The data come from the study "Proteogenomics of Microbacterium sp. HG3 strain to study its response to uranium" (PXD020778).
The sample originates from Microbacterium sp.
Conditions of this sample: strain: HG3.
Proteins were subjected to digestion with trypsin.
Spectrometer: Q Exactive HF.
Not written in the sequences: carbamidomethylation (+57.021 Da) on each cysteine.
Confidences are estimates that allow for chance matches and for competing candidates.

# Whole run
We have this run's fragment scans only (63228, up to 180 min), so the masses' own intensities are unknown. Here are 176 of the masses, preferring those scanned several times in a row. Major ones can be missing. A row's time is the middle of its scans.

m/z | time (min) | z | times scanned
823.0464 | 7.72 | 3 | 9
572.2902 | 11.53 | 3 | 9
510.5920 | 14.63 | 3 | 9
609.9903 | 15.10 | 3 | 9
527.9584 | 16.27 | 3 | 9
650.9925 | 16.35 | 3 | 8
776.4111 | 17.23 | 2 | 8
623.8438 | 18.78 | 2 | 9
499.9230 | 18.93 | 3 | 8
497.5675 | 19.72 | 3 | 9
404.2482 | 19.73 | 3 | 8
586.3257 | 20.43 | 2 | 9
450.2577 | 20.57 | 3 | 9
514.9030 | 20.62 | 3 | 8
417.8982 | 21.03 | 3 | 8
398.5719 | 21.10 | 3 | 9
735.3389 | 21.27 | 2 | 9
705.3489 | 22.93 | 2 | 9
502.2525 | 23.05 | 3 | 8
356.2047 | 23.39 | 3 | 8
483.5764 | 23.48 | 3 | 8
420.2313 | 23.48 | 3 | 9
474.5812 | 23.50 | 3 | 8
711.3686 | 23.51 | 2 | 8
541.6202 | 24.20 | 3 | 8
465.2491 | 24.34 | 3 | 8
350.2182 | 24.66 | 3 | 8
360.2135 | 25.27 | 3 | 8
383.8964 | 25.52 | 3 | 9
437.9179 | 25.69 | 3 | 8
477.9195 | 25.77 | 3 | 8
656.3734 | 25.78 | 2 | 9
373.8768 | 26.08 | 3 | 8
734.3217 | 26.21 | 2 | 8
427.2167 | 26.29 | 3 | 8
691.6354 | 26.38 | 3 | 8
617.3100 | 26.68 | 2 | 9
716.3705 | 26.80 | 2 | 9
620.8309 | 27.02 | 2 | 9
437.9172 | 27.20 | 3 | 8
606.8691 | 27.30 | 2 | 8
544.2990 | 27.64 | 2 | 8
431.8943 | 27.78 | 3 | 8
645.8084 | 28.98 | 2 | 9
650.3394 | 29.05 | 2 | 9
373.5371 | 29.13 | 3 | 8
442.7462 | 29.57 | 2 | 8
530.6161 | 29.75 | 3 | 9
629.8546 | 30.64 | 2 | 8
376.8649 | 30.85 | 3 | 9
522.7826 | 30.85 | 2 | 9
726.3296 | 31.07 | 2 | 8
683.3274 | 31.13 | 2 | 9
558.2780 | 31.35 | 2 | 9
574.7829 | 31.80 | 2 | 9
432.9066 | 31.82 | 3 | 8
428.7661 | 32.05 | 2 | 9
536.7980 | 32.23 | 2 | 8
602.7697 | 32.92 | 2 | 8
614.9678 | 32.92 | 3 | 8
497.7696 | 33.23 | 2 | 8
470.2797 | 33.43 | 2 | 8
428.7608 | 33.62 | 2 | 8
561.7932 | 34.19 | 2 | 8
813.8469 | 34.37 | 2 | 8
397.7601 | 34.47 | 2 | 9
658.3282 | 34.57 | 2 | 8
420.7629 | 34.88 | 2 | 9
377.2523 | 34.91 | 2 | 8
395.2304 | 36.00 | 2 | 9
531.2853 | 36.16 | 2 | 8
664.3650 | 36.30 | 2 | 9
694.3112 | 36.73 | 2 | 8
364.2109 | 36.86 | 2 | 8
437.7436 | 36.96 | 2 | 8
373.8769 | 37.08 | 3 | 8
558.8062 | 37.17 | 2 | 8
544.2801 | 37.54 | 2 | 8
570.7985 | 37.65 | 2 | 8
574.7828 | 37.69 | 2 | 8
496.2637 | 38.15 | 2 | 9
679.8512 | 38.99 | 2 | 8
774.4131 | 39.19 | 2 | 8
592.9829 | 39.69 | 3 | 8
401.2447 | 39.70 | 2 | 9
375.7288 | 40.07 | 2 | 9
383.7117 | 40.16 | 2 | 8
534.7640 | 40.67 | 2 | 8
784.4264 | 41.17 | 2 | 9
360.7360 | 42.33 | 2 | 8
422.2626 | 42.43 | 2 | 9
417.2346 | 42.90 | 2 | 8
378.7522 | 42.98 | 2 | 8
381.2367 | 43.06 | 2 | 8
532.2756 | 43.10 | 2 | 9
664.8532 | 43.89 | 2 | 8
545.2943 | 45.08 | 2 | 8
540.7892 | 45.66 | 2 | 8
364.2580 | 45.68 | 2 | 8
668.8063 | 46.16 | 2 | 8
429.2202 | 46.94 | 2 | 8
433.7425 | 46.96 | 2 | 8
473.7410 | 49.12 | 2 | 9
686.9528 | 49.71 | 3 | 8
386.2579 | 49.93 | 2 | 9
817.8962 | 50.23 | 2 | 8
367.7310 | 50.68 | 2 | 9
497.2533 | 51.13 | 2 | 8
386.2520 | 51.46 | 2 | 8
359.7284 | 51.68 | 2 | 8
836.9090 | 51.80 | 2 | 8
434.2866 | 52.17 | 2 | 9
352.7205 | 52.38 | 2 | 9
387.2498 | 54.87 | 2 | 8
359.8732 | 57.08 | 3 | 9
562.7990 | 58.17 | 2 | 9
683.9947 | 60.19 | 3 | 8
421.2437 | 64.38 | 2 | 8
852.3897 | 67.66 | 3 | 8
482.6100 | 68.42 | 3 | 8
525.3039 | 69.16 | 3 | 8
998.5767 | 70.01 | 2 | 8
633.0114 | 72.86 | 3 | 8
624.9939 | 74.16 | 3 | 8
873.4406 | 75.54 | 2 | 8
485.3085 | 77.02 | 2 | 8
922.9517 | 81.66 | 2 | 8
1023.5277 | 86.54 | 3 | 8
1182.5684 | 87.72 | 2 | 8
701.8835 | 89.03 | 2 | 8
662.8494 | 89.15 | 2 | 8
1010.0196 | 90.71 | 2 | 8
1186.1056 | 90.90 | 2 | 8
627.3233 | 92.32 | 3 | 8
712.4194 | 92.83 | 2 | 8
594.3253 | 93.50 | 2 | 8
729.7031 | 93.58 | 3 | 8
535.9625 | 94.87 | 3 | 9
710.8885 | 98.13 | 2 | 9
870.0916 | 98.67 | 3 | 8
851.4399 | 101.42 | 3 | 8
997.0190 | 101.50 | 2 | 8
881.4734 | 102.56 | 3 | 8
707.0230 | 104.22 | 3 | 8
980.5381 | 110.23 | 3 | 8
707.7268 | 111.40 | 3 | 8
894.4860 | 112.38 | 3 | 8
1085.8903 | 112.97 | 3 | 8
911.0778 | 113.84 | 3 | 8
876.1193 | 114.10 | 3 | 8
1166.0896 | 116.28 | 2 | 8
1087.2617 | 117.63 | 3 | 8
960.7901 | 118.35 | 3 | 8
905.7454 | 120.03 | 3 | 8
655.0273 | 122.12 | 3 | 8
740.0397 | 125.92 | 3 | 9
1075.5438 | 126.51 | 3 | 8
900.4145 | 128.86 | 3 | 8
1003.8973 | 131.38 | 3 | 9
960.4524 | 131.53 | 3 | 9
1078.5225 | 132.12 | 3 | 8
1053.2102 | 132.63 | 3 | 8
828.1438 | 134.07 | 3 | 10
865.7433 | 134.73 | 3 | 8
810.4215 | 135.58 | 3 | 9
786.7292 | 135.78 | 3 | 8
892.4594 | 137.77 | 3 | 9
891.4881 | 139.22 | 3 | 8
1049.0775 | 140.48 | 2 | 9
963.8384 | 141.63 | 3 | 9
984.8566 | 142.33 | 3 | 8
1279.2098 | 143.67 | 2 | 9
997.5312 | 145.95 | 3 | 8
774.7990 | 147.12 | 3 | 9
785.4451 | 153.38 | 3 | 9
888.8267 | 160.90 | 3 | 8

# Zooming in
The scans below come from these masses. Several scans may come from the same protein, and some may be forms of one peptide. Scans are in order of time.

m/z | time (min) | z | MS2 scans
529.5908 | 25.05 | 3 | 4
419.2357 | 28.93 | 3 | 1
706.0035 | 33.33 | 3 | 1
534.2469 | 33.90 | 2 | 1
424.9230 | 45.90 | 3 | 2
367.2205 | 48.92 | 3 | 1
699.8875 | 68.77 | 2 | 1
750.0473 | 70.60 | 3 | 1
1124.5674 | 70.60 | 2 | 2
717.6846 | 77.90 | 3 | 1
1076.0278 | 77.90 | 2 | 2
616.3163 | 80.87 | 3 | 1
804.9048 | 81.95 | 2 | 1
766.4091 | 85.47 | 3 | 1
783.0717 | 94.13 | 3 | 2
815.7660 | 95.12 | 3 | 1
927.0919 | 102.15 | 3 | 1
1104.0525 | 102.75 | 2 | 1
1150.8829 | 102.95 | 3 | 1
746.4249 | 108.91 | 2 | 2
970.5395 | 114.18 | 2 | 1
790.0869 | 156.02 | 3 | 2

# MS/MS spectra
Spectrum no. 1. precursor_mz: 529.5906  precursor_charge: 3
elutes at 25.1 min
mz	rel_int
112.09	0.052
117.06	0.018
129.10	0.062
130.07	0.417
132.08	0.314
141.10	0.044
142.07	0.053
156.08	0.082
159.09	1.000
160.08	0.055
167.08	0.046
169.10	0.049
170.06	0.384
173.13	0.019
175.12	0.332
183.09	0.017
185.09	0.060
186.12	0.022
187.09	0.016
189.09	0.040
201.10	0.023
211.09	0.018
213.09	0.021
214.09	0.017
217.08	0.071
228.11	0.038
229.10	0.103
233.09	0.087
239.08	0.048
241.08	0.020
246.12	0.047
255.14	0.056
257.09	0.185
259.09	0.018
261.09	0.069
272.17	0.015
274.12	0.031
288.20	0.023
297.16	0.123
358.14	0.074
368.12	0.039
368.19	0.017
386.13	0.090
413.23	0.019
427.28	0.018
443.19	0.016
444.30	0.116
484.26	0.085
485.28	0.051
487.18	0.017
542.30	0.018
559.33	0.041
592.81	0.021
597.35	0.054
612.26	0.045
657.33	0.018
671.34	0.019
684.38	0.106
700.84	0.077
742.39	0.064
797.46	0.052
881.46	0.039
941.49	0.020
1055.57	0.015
Identified fragments: 159.09 = imm(W), 175.12 = y1+, 297.16 = PAQ internal, 444.30 = y3+, 700.84 = y12++, 742.39 = y6-NH3+, 112.09 = imm(R-NH3), 246.12 = a2+, 612.26 = PAQAED internal, 559.33 = y4+, 274.12 = b2+, 592.81 = y10++, 941.49 = y8-NH3+, 671.34 = y5-NH3+, 542.30 = y4-NH3+, 427.28 = y3-NH3+, 657.33 = y11++, 368.19 = PAQA internal, 1055.57 = y9+
Likeliest peptide: WSEEPAQAEDIRR
Confidence: 99%

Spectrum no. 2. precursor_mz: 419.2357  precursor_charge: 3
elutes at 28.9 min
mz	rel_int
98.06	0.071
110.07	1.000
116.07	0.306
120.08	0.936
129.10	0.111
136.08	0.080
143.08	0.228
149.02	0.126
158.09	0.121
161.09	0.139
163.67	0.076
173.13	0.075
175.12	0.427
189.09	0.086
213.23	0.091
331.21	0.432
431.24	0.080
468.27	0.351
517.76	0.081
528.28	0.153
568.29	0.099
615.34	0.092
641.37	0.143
Identified fragments: 110.07 = imm(H), 120.08 = imm(F), 331.21 = y3+, 175.12 = y1+, 468.27 = y4+, 528.28 = b4+, 641.37 = b5+, 158.09 = y1-NH3+, 615.34 = y5+
Likeliest peptide: ERLEIFHGVR
Confidence: 99%
Protein: Chaperone protein ClpB (clpB_1, A0A4Y4B7Q1, Microbacterium maritypicum)

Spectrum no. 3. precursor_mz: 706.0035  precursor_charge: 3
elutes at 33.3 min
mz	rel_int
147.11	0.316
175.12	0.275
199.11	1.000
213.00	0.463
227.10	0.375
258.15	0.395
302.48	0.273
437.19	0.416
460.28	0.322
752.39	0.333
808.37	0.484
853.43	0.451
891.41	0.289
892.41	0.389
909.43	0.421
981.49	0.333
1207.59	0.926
Identified fragments: 199.11 = TP internal, 1207.59 = y10+, 808.37 = b8+, 853.43 = y7+, 909.43 = b9+, 437.19 = b4+, 258.15 = y2-H2O+, 892.41 = b9-NH3+, 227.10 = PE internal, 752.39 = y6+, 981.49 = y8+, 460.28 = y4+, 147.11 = y1+, 891.41 = b9-H2O+
Likeliest peptide: GNQHVNSATPEQTYEALEK
Confidence: 90%
Protein: Chaperone protein ClpB (clpB_1, A0A4Y4B7Q1, Microbacterium maritypicum)

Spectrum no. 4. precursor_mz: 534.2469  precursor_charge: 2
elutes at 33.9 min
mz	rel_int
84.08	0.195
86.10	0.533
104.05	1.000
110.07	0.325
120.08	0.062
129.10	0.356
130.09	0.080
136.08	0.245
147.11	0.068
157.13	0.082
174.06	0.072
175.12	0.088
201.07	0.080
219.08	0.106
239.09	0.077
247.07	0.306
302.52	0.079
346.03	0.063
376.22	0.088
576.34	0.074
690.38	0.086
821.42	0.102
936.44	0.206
Identified fragments: 104.05 = imm(M), 86.10 = imm(L/I), 129.10 = y1-H2O+, 247.07 = b2+, 936.44 = y8+, 84.08 = imm(K-NH3), 219.08 = a2+, 821.42 = y7+, 376.22 = y3+, 690.38 = y6+, 130.09 = y1-NH3+, 576.34 = y5+, 147.11 = y1+
Likeliest peptide: MDMNSLTQK
Confidence: 99%
Protein: Chaperone protein ClpB (clpB_1, A0A4Y4B7Q1, Microbacterium maritypicum)

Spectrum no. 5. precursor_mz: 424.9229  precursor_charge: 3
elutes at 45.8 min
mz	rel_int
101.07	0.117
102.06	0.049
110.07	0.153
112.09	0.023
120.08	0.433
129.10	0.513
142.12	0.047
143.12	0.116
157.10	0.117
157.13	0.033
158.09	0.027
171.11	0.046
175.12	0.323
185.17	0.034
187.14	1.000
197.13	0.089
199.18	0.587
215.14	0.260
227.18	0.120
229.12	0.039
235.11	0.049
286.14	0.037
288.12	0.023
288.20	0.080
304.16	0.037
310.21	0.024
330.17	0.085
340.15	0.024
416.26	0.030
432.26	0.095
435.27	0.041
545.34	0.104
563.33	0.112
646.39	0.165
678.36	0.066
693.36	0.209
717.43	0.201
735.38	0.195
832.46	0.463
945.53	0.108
Identified fragments: 199.18 = a2+, 832.46 = y7+, 175.12 = y1+, 717.43 = y6+, 646.39 = y5+, 227.18 = b2+, 945.53 = y8+, 545.34 = y4+, 432.26 = y3+, 330.17 = TLD internal, 102.06 = imm(E), 304.16 = y2+, 158.09 = y1-NH3+, 310.21 = b3-H2O+, 112.09 = imm(R-NH3), 288.12 = DAT internal
Likeliest peptide: ILTLDATLKER
Confidence: 99%
Protein: Chaperone protein ClpB (clpB_1, A0A4Y4B7Q1, Microbacterium maritypicum)

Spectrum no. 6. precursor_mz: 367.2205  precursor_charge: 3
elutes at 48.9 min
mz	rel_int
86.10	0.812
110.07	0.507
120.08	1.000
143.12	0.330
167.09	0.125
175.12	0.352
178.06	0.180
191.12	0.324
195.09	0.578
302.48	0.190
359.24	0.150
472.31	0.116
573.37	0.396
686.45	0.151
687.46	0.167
Identified fragments: 120.08 = imm(F), 86.10 = imm(L/I), 195.09 = GH internal, 110.07 = imm(H), 573.37 = y5+, 175.12 = y1+, 191.12 = a2+, 687.46 = y6+ iso1, 686.45 = y6+, 359.24 = y3+, 167.09 = GH-CO internal
Likeliest peptide: AFGHLTLAIR with an M+1 precursor
Confidence: 80%
Other possibilities: TPSGIATLALR (confidence 10%)
More than one sequence is compatible with the scan.
Protein: Methionine ABC transporter ATP-binding protein (metN, A0A4Y4B6M6, Microbacterium maritypicum), if the peptide is right

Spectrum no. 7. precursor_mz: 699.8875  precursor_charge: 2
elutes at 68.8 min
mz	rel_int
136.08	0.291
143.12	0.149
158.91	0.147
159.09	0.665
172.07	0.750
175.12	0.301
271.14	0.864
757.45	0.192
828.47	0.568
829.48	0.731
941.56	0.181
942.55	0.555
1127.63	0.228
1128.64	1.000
Identified fragments: 1128.64 = y10+ iso1, 271.14 = b3+, 172.07 = b2+, 829.48 = y8+ iso1, 159.09 = imm(W), 828.47 = y8+, 175.12 = y1+, 1127.63 = y10+, 757.45 = y7+, 941.56 = y9+
Likeliest peptide: NGVWIANGNLAIR with an M+1 precursor
Confidence: 99%

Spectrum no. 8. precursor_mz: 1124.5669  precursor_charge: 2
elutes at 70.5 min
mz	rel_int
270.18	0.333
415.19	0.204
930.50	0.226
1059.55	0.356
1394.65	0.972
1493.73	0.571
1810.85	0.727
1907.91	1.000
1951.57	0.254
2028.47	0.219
Identified fragments: 1907.91 = y18+, 1394.65 = y13+, 1810.85 = y17+, 1493.73 = y14+, 1059.55 = y10+, 270.18 = b3+, 930.50 = y9+
Likeliest peptide: LVGAPPGYVGYDEGGQLTEAVR
Confidence: 90%
Protein: Chaperone protein ClpB (clpB_1, A0A4Y4B7Q1, Microbacterium maritypicum)

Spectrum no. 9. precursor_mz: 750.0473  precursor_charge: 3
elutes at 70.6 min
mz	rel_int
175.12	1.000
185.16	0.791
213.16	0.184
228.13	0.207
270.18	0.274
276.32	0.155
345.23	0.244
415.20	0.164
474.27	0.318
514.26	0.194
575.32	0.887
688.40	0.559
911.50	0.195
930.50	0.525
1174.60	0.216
Identified fragments: 175.12 = y1+, 575.32 = y5+, 185.16 = a2+, 688.40 = y6+, 930.50 = y9+, 474.27 = y4+, 270.18 = b3+, 345.23 = y3+, 228.13 = VGA internal, 911.50 = b10+, 514.26 = PPGYV internal, 213.16 = b2+, 415.20 = PPGY internal
Likeliest peptide: LVGAPPGYVGYDEGGQLTEAVR
Confidence: 90%
Protein: Chaperone protein ClpB (clpB_1, A0A4Y4B7Q1, Microbacterium maritypicum)

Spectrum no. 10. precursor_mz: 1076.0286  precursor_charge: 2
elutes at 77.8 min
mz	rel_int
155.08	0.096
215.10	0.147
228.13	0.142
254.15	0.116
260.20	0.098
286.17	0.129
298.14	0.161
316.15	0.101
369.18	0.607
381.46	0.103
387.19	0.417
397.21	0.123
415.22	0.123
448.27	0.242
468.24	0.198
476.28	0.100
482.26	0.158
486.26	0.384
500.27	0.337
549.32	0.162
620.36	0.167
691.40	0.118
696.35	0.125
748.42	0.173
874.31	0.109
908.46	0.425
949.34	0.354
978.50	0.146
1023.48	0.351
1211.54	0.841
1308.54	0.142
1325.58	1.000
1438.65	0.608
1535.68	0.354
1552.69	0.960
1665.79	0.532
Identified fragments: 1325.58 = y13+, 1552.69 = y15+, 1211.54 = y12+, 1438.65 = y14+, 1665.79 = y16+, 908.46 = y9+, 387.19 = DVTA internal, 486.26 = b5+, 1535.68 = y15-NH3+, 1023.48 = y10+, 448.27 = y4+, 468.24 = b5-H2O+, 748.42 = y8+, 620.36 = y6+, 549.32 = y5+, 215.10 = b2+, 1308.54 = y13-NH3+, 228.13 = LN internal, 286.17 = a3+, 696.35 = b7-NH3+, 415.22 = b4+, 397.21 = b4-H2O+, 691.40 = y7+, 316.15 = DVT internal, 260.20 = y2+
Likeliest peptide: VDVTALNLNGMDCGAATSTLK
Confidence: 99%

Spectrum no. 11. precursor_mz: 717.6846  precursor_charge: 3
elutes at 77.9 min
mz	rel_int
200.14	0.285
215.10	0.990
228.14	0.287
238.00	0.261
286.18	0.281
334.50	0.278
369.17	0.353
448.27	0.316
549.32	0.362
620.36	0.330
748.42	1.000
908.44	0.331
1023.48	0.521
Same neutral mass as scan 10, in a different charge state and at about the same time. The peaks in common include that scan's b2+, y4+, y5+, y6+, y8+, y9+ and y10+.
Identified fragments: 748.42 = y8+, 215.10 = b2+, 1023.48 = y10+, 549.32 = y5+, 908.44 = y9+, 620.36 = y6+, 448.27 = y4+, 228.14 = LN internal, 200.14 = LN-CO internal, 286.18 = a3+
Likeliest peptide: VDVTALNLNGMDCGAATSTLK
Confidence: 90%

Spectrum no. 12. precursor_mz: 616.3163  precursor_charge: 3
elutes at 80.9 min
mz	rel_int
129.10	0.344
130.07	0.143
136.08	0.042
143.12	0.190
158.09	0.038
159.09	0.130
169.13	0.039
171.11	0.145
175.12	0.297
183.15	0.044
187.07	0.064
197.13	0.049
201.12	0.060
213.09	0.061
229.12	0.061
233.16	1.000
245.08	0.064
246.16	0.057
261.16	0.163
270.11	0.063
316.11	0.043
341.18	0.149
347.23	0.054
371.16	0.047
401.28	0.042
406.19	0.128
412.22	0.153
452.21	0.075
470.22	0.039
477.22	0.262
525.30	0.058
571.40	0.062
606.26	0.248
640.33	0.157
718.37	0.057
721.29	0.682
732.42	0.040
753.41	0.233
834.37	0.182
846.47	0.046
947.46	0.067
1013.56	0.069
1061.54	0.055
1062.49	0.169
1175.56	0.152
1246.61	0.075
Identified fragments: 233.16 = a2+, 721.29 = y6+, 175.12 = y1+, 477.22 = y4+, 606.26 = y5+, 834.37 = y7+, 1062.49 = y9+, 261.16 = b2+, 640.33 = PDKAID internal, 412.22 = PDKA internal, 1175.56 = y10+, 341.18 = PDK internal, 406.19 = y3+, 1246.61 = y11+, 1013.56 = b9+, 947.46 = y8+, 245.08 = DE internal, 213.09 = PD internal, 229.12 = ID internal, 201.12 = ID-CO internal, 525.30 = PDKAI internal, 246.16 = y2+, 316.11 = DEA internal, 158.09 = y1-NH3+
Likeliest peptide: FLPDKAIDLIDEACAR
Confidence: 99%
Protein: Chaperone protein ClpB (clpB_1, A0A4Y4B7Q1, Microbacterium maritypicum)

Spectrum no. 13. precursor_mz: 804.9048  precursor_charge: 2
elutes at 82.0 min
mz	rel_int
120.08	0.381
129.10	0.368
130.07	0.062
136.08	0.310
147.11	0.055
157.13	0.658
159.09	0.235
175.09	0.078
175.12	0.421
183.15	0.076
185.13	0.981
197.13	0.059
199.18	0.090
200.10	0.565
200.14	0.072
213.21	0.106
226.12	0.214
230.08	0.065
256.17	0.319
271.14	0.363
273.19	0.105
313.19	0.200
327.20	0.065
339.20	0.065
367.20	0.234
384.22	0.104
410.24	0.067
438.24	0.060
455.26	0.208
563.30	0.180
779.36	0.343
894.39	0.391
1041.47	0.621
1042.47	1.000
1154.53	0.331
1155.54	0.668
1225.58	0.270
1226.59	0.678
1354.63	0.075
Identified fragments: 185.13 = b2+, 157.13 = a2+, 1041.47 = y9+, 200.10 = AQ internal, 175.12 = y1+, 894.39 = y8+, 120.08 = imm(F), 271.14 = AQA internal, 779.36 = y7+, 256.17 = b3+, 1225.58 = y11+, 367.20 = b4-NH3+, 455.26 = b5+, 313.19 = LAQ internal, 563.30 = y5+, 384.22 = b4+, 438.24 = b5-NH3+
Likeliest peptide: ALAQALFDSESAMVR
Confidence: 99%
Protein: Chaperone protein ClpB (clpB_1, A0A4Y4B7Q1, Microbacterium maritypicum)

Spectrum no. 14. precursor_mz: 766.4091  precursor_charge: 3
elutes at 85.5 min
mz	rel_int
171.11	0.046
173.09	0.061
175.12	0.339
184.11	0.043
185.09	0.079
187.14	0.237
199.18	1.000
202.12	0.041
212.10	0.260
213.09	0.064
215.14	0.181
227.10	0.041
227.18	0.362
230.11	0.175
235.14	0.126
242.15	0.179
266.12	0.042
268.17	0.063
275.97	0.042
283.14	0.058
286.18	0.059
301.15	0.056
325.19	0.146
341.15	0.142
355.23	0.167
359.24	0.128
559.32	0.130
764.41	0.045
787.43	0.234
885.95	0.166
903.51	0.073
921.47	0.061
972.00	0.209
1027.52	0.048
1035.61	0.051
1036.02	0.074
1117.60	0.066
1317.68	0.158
Identified fragments: 199.18 = a2+, 227.18 = b2+, 175.12 = y1+, 212.10 = QT-H2O internal, 787.43 = y7+, 972.00 = y19++, 242.15 = LQ internal, 230.11 = QT internal, 355.23 = b3+, 885.95 = y17++, 559.32 = y5+, 359.24 = y3+, 1036.02 = y20++, 921.47 = y18++, 173.09 = TA internal, 283.14 = QTA-H2O internal, 301.15 = QTA internal, 1027.52 = y20-NH3++, 171.11 = AV internal, 764.41 = y14++, 202.12 = QT-CO internal
Likeliest peptide: LLQTAGADVEAVRADVEAEIAR
Confidence: 90%
Protein: Chaperone protein ClpB (clpB_1, A0A4Y4B7Q1, Microbacterium maritypicum)

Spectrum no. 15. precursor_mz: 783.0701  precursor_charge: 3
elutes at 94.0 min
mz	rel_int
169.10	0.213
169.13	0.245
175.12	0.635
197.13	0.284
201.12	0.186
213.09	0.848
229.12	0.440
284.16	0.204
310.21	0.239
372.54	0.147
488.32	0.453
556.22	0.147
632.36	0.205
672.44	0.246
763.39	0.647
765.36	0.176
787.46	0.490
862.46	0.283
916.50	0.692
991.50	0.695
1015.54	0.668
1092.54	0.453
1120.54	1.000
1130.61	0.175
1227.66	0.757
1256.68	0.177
Identified fragments: 1120.54 = b9+, 213.09 = PD internal, 1227.66 = y11+, 991.50 = b8+, 916.50 = y8+, 763.39 = b6+, 175.12 = y1+, 787.46 = y7+, 488.32 = y4+, 229.12 = VE internal, 862.46 = b7+, 672.44 = y6+, 632.36 = b5+, 201.12 = TV internal, 1130.61 = y10+
Likeliest peptide: RFQTVMVEEPDVEDAISILR
Confidence: 99%
Protein: Chaperone protein ClpB (clpB_1, A0A4Y4B7Q1, Microbacterium maritypicum)

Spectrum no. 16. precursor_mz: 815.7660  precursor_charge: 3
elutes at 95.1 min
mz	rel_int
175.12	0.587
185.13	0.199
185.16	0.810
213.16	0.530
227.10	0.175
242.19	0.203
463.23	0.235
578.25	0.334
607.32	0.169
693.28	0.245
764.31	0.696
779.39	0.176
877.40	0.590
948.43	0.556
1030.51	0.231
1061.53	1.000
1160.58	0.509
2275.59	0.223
Identified fragments: 1061.53 = y10+, 185.16 = LV-CO internal, 764.31 = y7+, 877.40 = y8+, 175.12 = y1+, 948.43 = y9+, 213.16 = LV internal, 1160.58 = y11+, 578.25 = y5+, 693.28 = y6+, 463.23 = y4+, 242.19 = b2+, 185.13 = LA internal, 607.32 = b5+
Likeliest peptide: LKDSYISVEHLVLALADDSSNR
Confidence: 90%
Protein: Chaperone protein ClpB (clpB_1, A0A4Y4B7Q1, Microbacterium maritypicum)

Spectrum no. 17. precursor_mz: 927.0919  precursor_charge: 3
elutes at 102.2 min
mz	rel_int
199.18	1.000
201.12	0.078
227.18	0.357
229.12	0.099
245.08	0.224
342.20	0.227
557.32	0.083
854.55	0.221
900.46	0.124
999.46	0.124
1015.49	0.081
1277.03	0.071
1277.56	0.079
Identified fragments: 199.18 = a2+, 227.18 = b2+, 342.20 = b3+, 245.08 = DE internal, 900.46 = y7+, 229.12 = LD internal, 557.32 = y4+, 1015.49 = y8+, 201.12 = LD-CO internal, 1277.03 = y21++
Likeliest peptide: LLDECADCDLLAFIDDDEVPRER
Confidence: 60%

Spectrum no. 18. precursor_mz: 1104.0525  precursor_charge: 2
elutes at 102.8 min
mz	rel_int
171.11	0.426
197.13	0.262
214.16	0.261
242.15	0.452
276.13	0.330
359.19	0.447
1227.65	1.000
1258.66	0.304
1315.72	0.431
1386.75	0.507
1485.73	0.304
Identified fragments: 1227.65 = y11+, 276.13 = b2+, 1485.73 = y13+
Likeliest peptide: FQTVM[Oxidation]VEEPDVEDAISILR
Confidence: 60%
Protein: Chaperone protein ClpB (clpB_1, A0A4Y4B7Q1, Microbacterium maritypicum), if the peptide is right

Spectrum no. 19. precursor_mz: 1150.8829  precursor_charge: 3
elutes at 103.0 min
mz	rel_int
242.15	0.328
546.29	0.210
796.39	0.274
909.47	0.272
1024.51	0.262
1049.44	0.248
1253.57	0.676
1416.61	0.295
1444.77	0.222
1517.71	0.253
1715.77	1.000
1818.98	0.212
Identified fragments: 1715.77 = y15+, 1253.57 = y11+, 242.15 = LQ internal, 1416.61 = y12+, 796.39 = y7+, 909.47 = y8+, 1024.51 = y9+, 546.29 = y5+
Likeliest peptide: INM[Oxidation]SNLCSEILQVNTPTTYNDDLSYDNIGK with an M+2 precursor
Confidence: 45%

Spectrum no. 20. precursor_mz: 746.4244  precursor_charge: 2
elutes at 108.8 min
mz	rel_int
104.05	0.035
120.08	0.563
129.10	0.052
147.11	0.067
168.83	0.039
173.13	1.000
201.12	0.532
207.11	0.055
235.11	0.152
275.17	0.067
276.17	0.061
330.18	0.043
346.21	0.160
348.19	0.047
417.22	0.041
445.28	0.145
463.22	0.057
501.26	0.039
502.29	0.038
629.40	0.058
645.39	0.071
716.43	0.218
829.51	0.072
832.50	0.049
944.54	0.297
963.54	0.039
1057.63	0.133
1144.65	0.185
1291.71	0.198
Identified fragments: 173.13 = a2+, 120.08 = imm(F), 201.12 = b2+, 944.54 = y10+, 716.43 = y8+, 1291.71 = y13+, 1144.65 = y12+, 346.21 = y4+, 235.11 = FS internal, 445.28 = y5+, 1057.63 = y11+, 829.51 = y9+, 275.17 = y3+, 147.11 = y1+, 629.40 = y7+, 463.22 = FSLD internal, 207.11 = FS-CO internal, 129.10 = y1-H2O+, 348.19 = b3+, 330.18 = b3-H2O+, 417.22 = b4-H2O+
Likeliest peptide: TVFSLDLSALVAGAK
Confidence: 99%
Protein: Chaperone protein ClpB (clpB_1, A0A4Y4B7Q1, Microbacterium maritypicum)

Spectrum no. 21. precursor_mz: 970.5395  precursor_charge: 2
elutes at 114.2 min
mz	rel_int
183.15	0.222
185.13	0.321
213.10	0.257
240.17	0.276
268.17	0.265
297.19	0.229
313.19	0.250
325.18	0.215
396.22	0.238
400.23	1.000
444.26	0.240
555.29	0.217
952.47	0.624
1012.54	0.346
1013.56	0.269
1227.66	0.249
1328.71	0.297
Identified fragments: 400.23 = y4+, 1012.54 = y10+, 185.13 = b2+, 268.17 = VPA internal, 313.19 = b3+, 325.18 = VPAG internal
Likeliest peptide: IAQWLTTLIDEGVVPAGR with an M+1 precursor
Confidence: 60%

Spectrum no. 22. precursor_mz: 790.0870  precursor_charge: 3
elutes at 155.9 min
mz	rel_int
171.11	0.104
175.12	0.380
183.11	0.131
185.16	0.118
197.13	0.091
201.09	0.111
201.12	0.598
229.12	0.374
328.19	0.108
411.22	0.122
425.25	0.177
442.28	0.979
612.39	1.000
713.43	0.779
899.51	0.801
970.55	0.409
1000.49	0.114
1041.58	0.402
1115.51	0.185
Identified fragments: 612.39 = y6+, 442.28 = y4+, 899.51 = y8+, 713.43 = y7+, 201.12 = a2+, 970.55 = y9+, 1041.58 = y10+, 175.12 = y1+, 229.12 = b2+, 1115.51 = b10+, 425.25 = y4-NH3+, 411.22 = b4-H2O+, 201.09 = AE internal, 328.19 = b3+, 171.11 = VA internal, 197.13 = PV internal
Likeliest peptide: EVVTEDEIAEIVAAWTGIPVAR
Confidence: 90%
Protein: Chaperone protein ClpB (clpB_1, A0A4Y4B7Q1, Microbacterium maritypicum)

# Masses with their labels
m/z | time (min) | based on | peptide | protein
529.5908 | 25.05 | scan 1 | WSEEPAQAEDIRR | -
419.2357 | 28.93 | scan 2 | ERLEIFHGVR | Chaperone protein ClpB (A0A4Y4B7Q1)
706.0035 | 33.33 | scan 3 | GNQHVNSATPEQTYEALEK | Chaperone protein ClpB (A0A4Y4B7Q1)
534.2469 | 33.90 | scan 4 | MDMNSLTQK | Chaperone protein ClpB (A0A4Y4B7Q1)
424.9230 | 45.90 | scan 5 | ILTLDATLKER | Chaperone protein ClpB (A0A4Y4B7Q1)
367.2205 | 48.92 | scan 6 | AFGHLTLAIR with an M+1 precursor (uncertain) | metN, if the peptide is right
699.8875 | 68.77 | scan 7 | NGVWIANGNLAIR with an M+1 precursor | -
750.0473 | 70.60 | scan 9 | LVGAPPGYVGYDEGGQLTEAVR | Chaperone protein ClpB (A0A4Y4B7Q1)
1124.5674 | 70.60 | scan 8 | LVGAPPGYVGYDEGGQLTEAVR | Chaperone protein ClpB (A0A4Y4B7Q1)
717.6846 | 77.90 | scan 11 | VDVTALNLNGMDCGAATSTLK | -
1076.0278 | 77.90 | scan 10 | VDVTALNLNGMDCGAATSTLK | -
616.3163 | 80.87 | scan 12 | FLPDKAIDLIDEACAR | Chaperone protein ClpB (A0A4Y4B7Q1)
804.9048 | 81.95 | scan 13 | ALAQALFDSESAMVR | Chaperone protein ClpB (A0A4Y4B7Q1)
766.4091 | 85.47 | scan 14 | LLQTAGADVEAVRADVEAEIAR | Chaperone protein ClpB (A0A4Y4B7Q1)
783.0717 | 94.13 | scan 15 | RFQTVMVEEPDVEDAISILR | Chaperone protein ClpB (A0A4Y4B7Q1)
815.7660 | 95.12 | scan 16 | LKDSYISVEHLVLALADDSSNR | Chaperone protein ClpB (A0A4Y4B7Q1)
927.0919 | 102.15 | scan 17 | LLDECADCDLLAFIDDDEVPRER (uncertain) | -
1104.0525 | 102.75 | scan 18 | FQTVM[Oxidation]VEEPDVEDAISILR (uncertain) | Chaperone protein ClpB (A0A4Y4B7Q1), if the peptide is right
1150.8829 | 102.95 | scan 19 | INM[Oxidation]SNLCSEILQVNTPTTYNDDLSYDNIGK with an M+2 precursor (only a guess) | -
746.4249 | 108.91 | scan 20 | TVFSLDLSALVAGAK | Chaperone protein ClpB (A0A4Y4B7Q1)
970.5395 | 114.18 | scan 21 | IAQWLTTLIDEGVVPAGR with an M+1 precursor (uncertain) | -
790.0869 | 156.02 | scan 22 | EVVTEDEIAEIVAAWTGIPVAR | Chaperone protein ClpB (A0A4Y4B7Q1)

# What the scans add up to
- Scans 2, 3, 4, 5, 8, 9, 12, 13, 14, 15, 16, 20 and 22: 12 peptides of Chaperone protein ClpB (clpB_1, A0A4Y4B7Q1, Microbacterium maritypicum). These scans cover residues 1-9, 49-70, 104-125, 150-168, 241-255, 337-356, 360-369, 390-405, 537-558, 567-577, 625-639 and 654-675 of its 875 residues. Scan 18 may belong here too.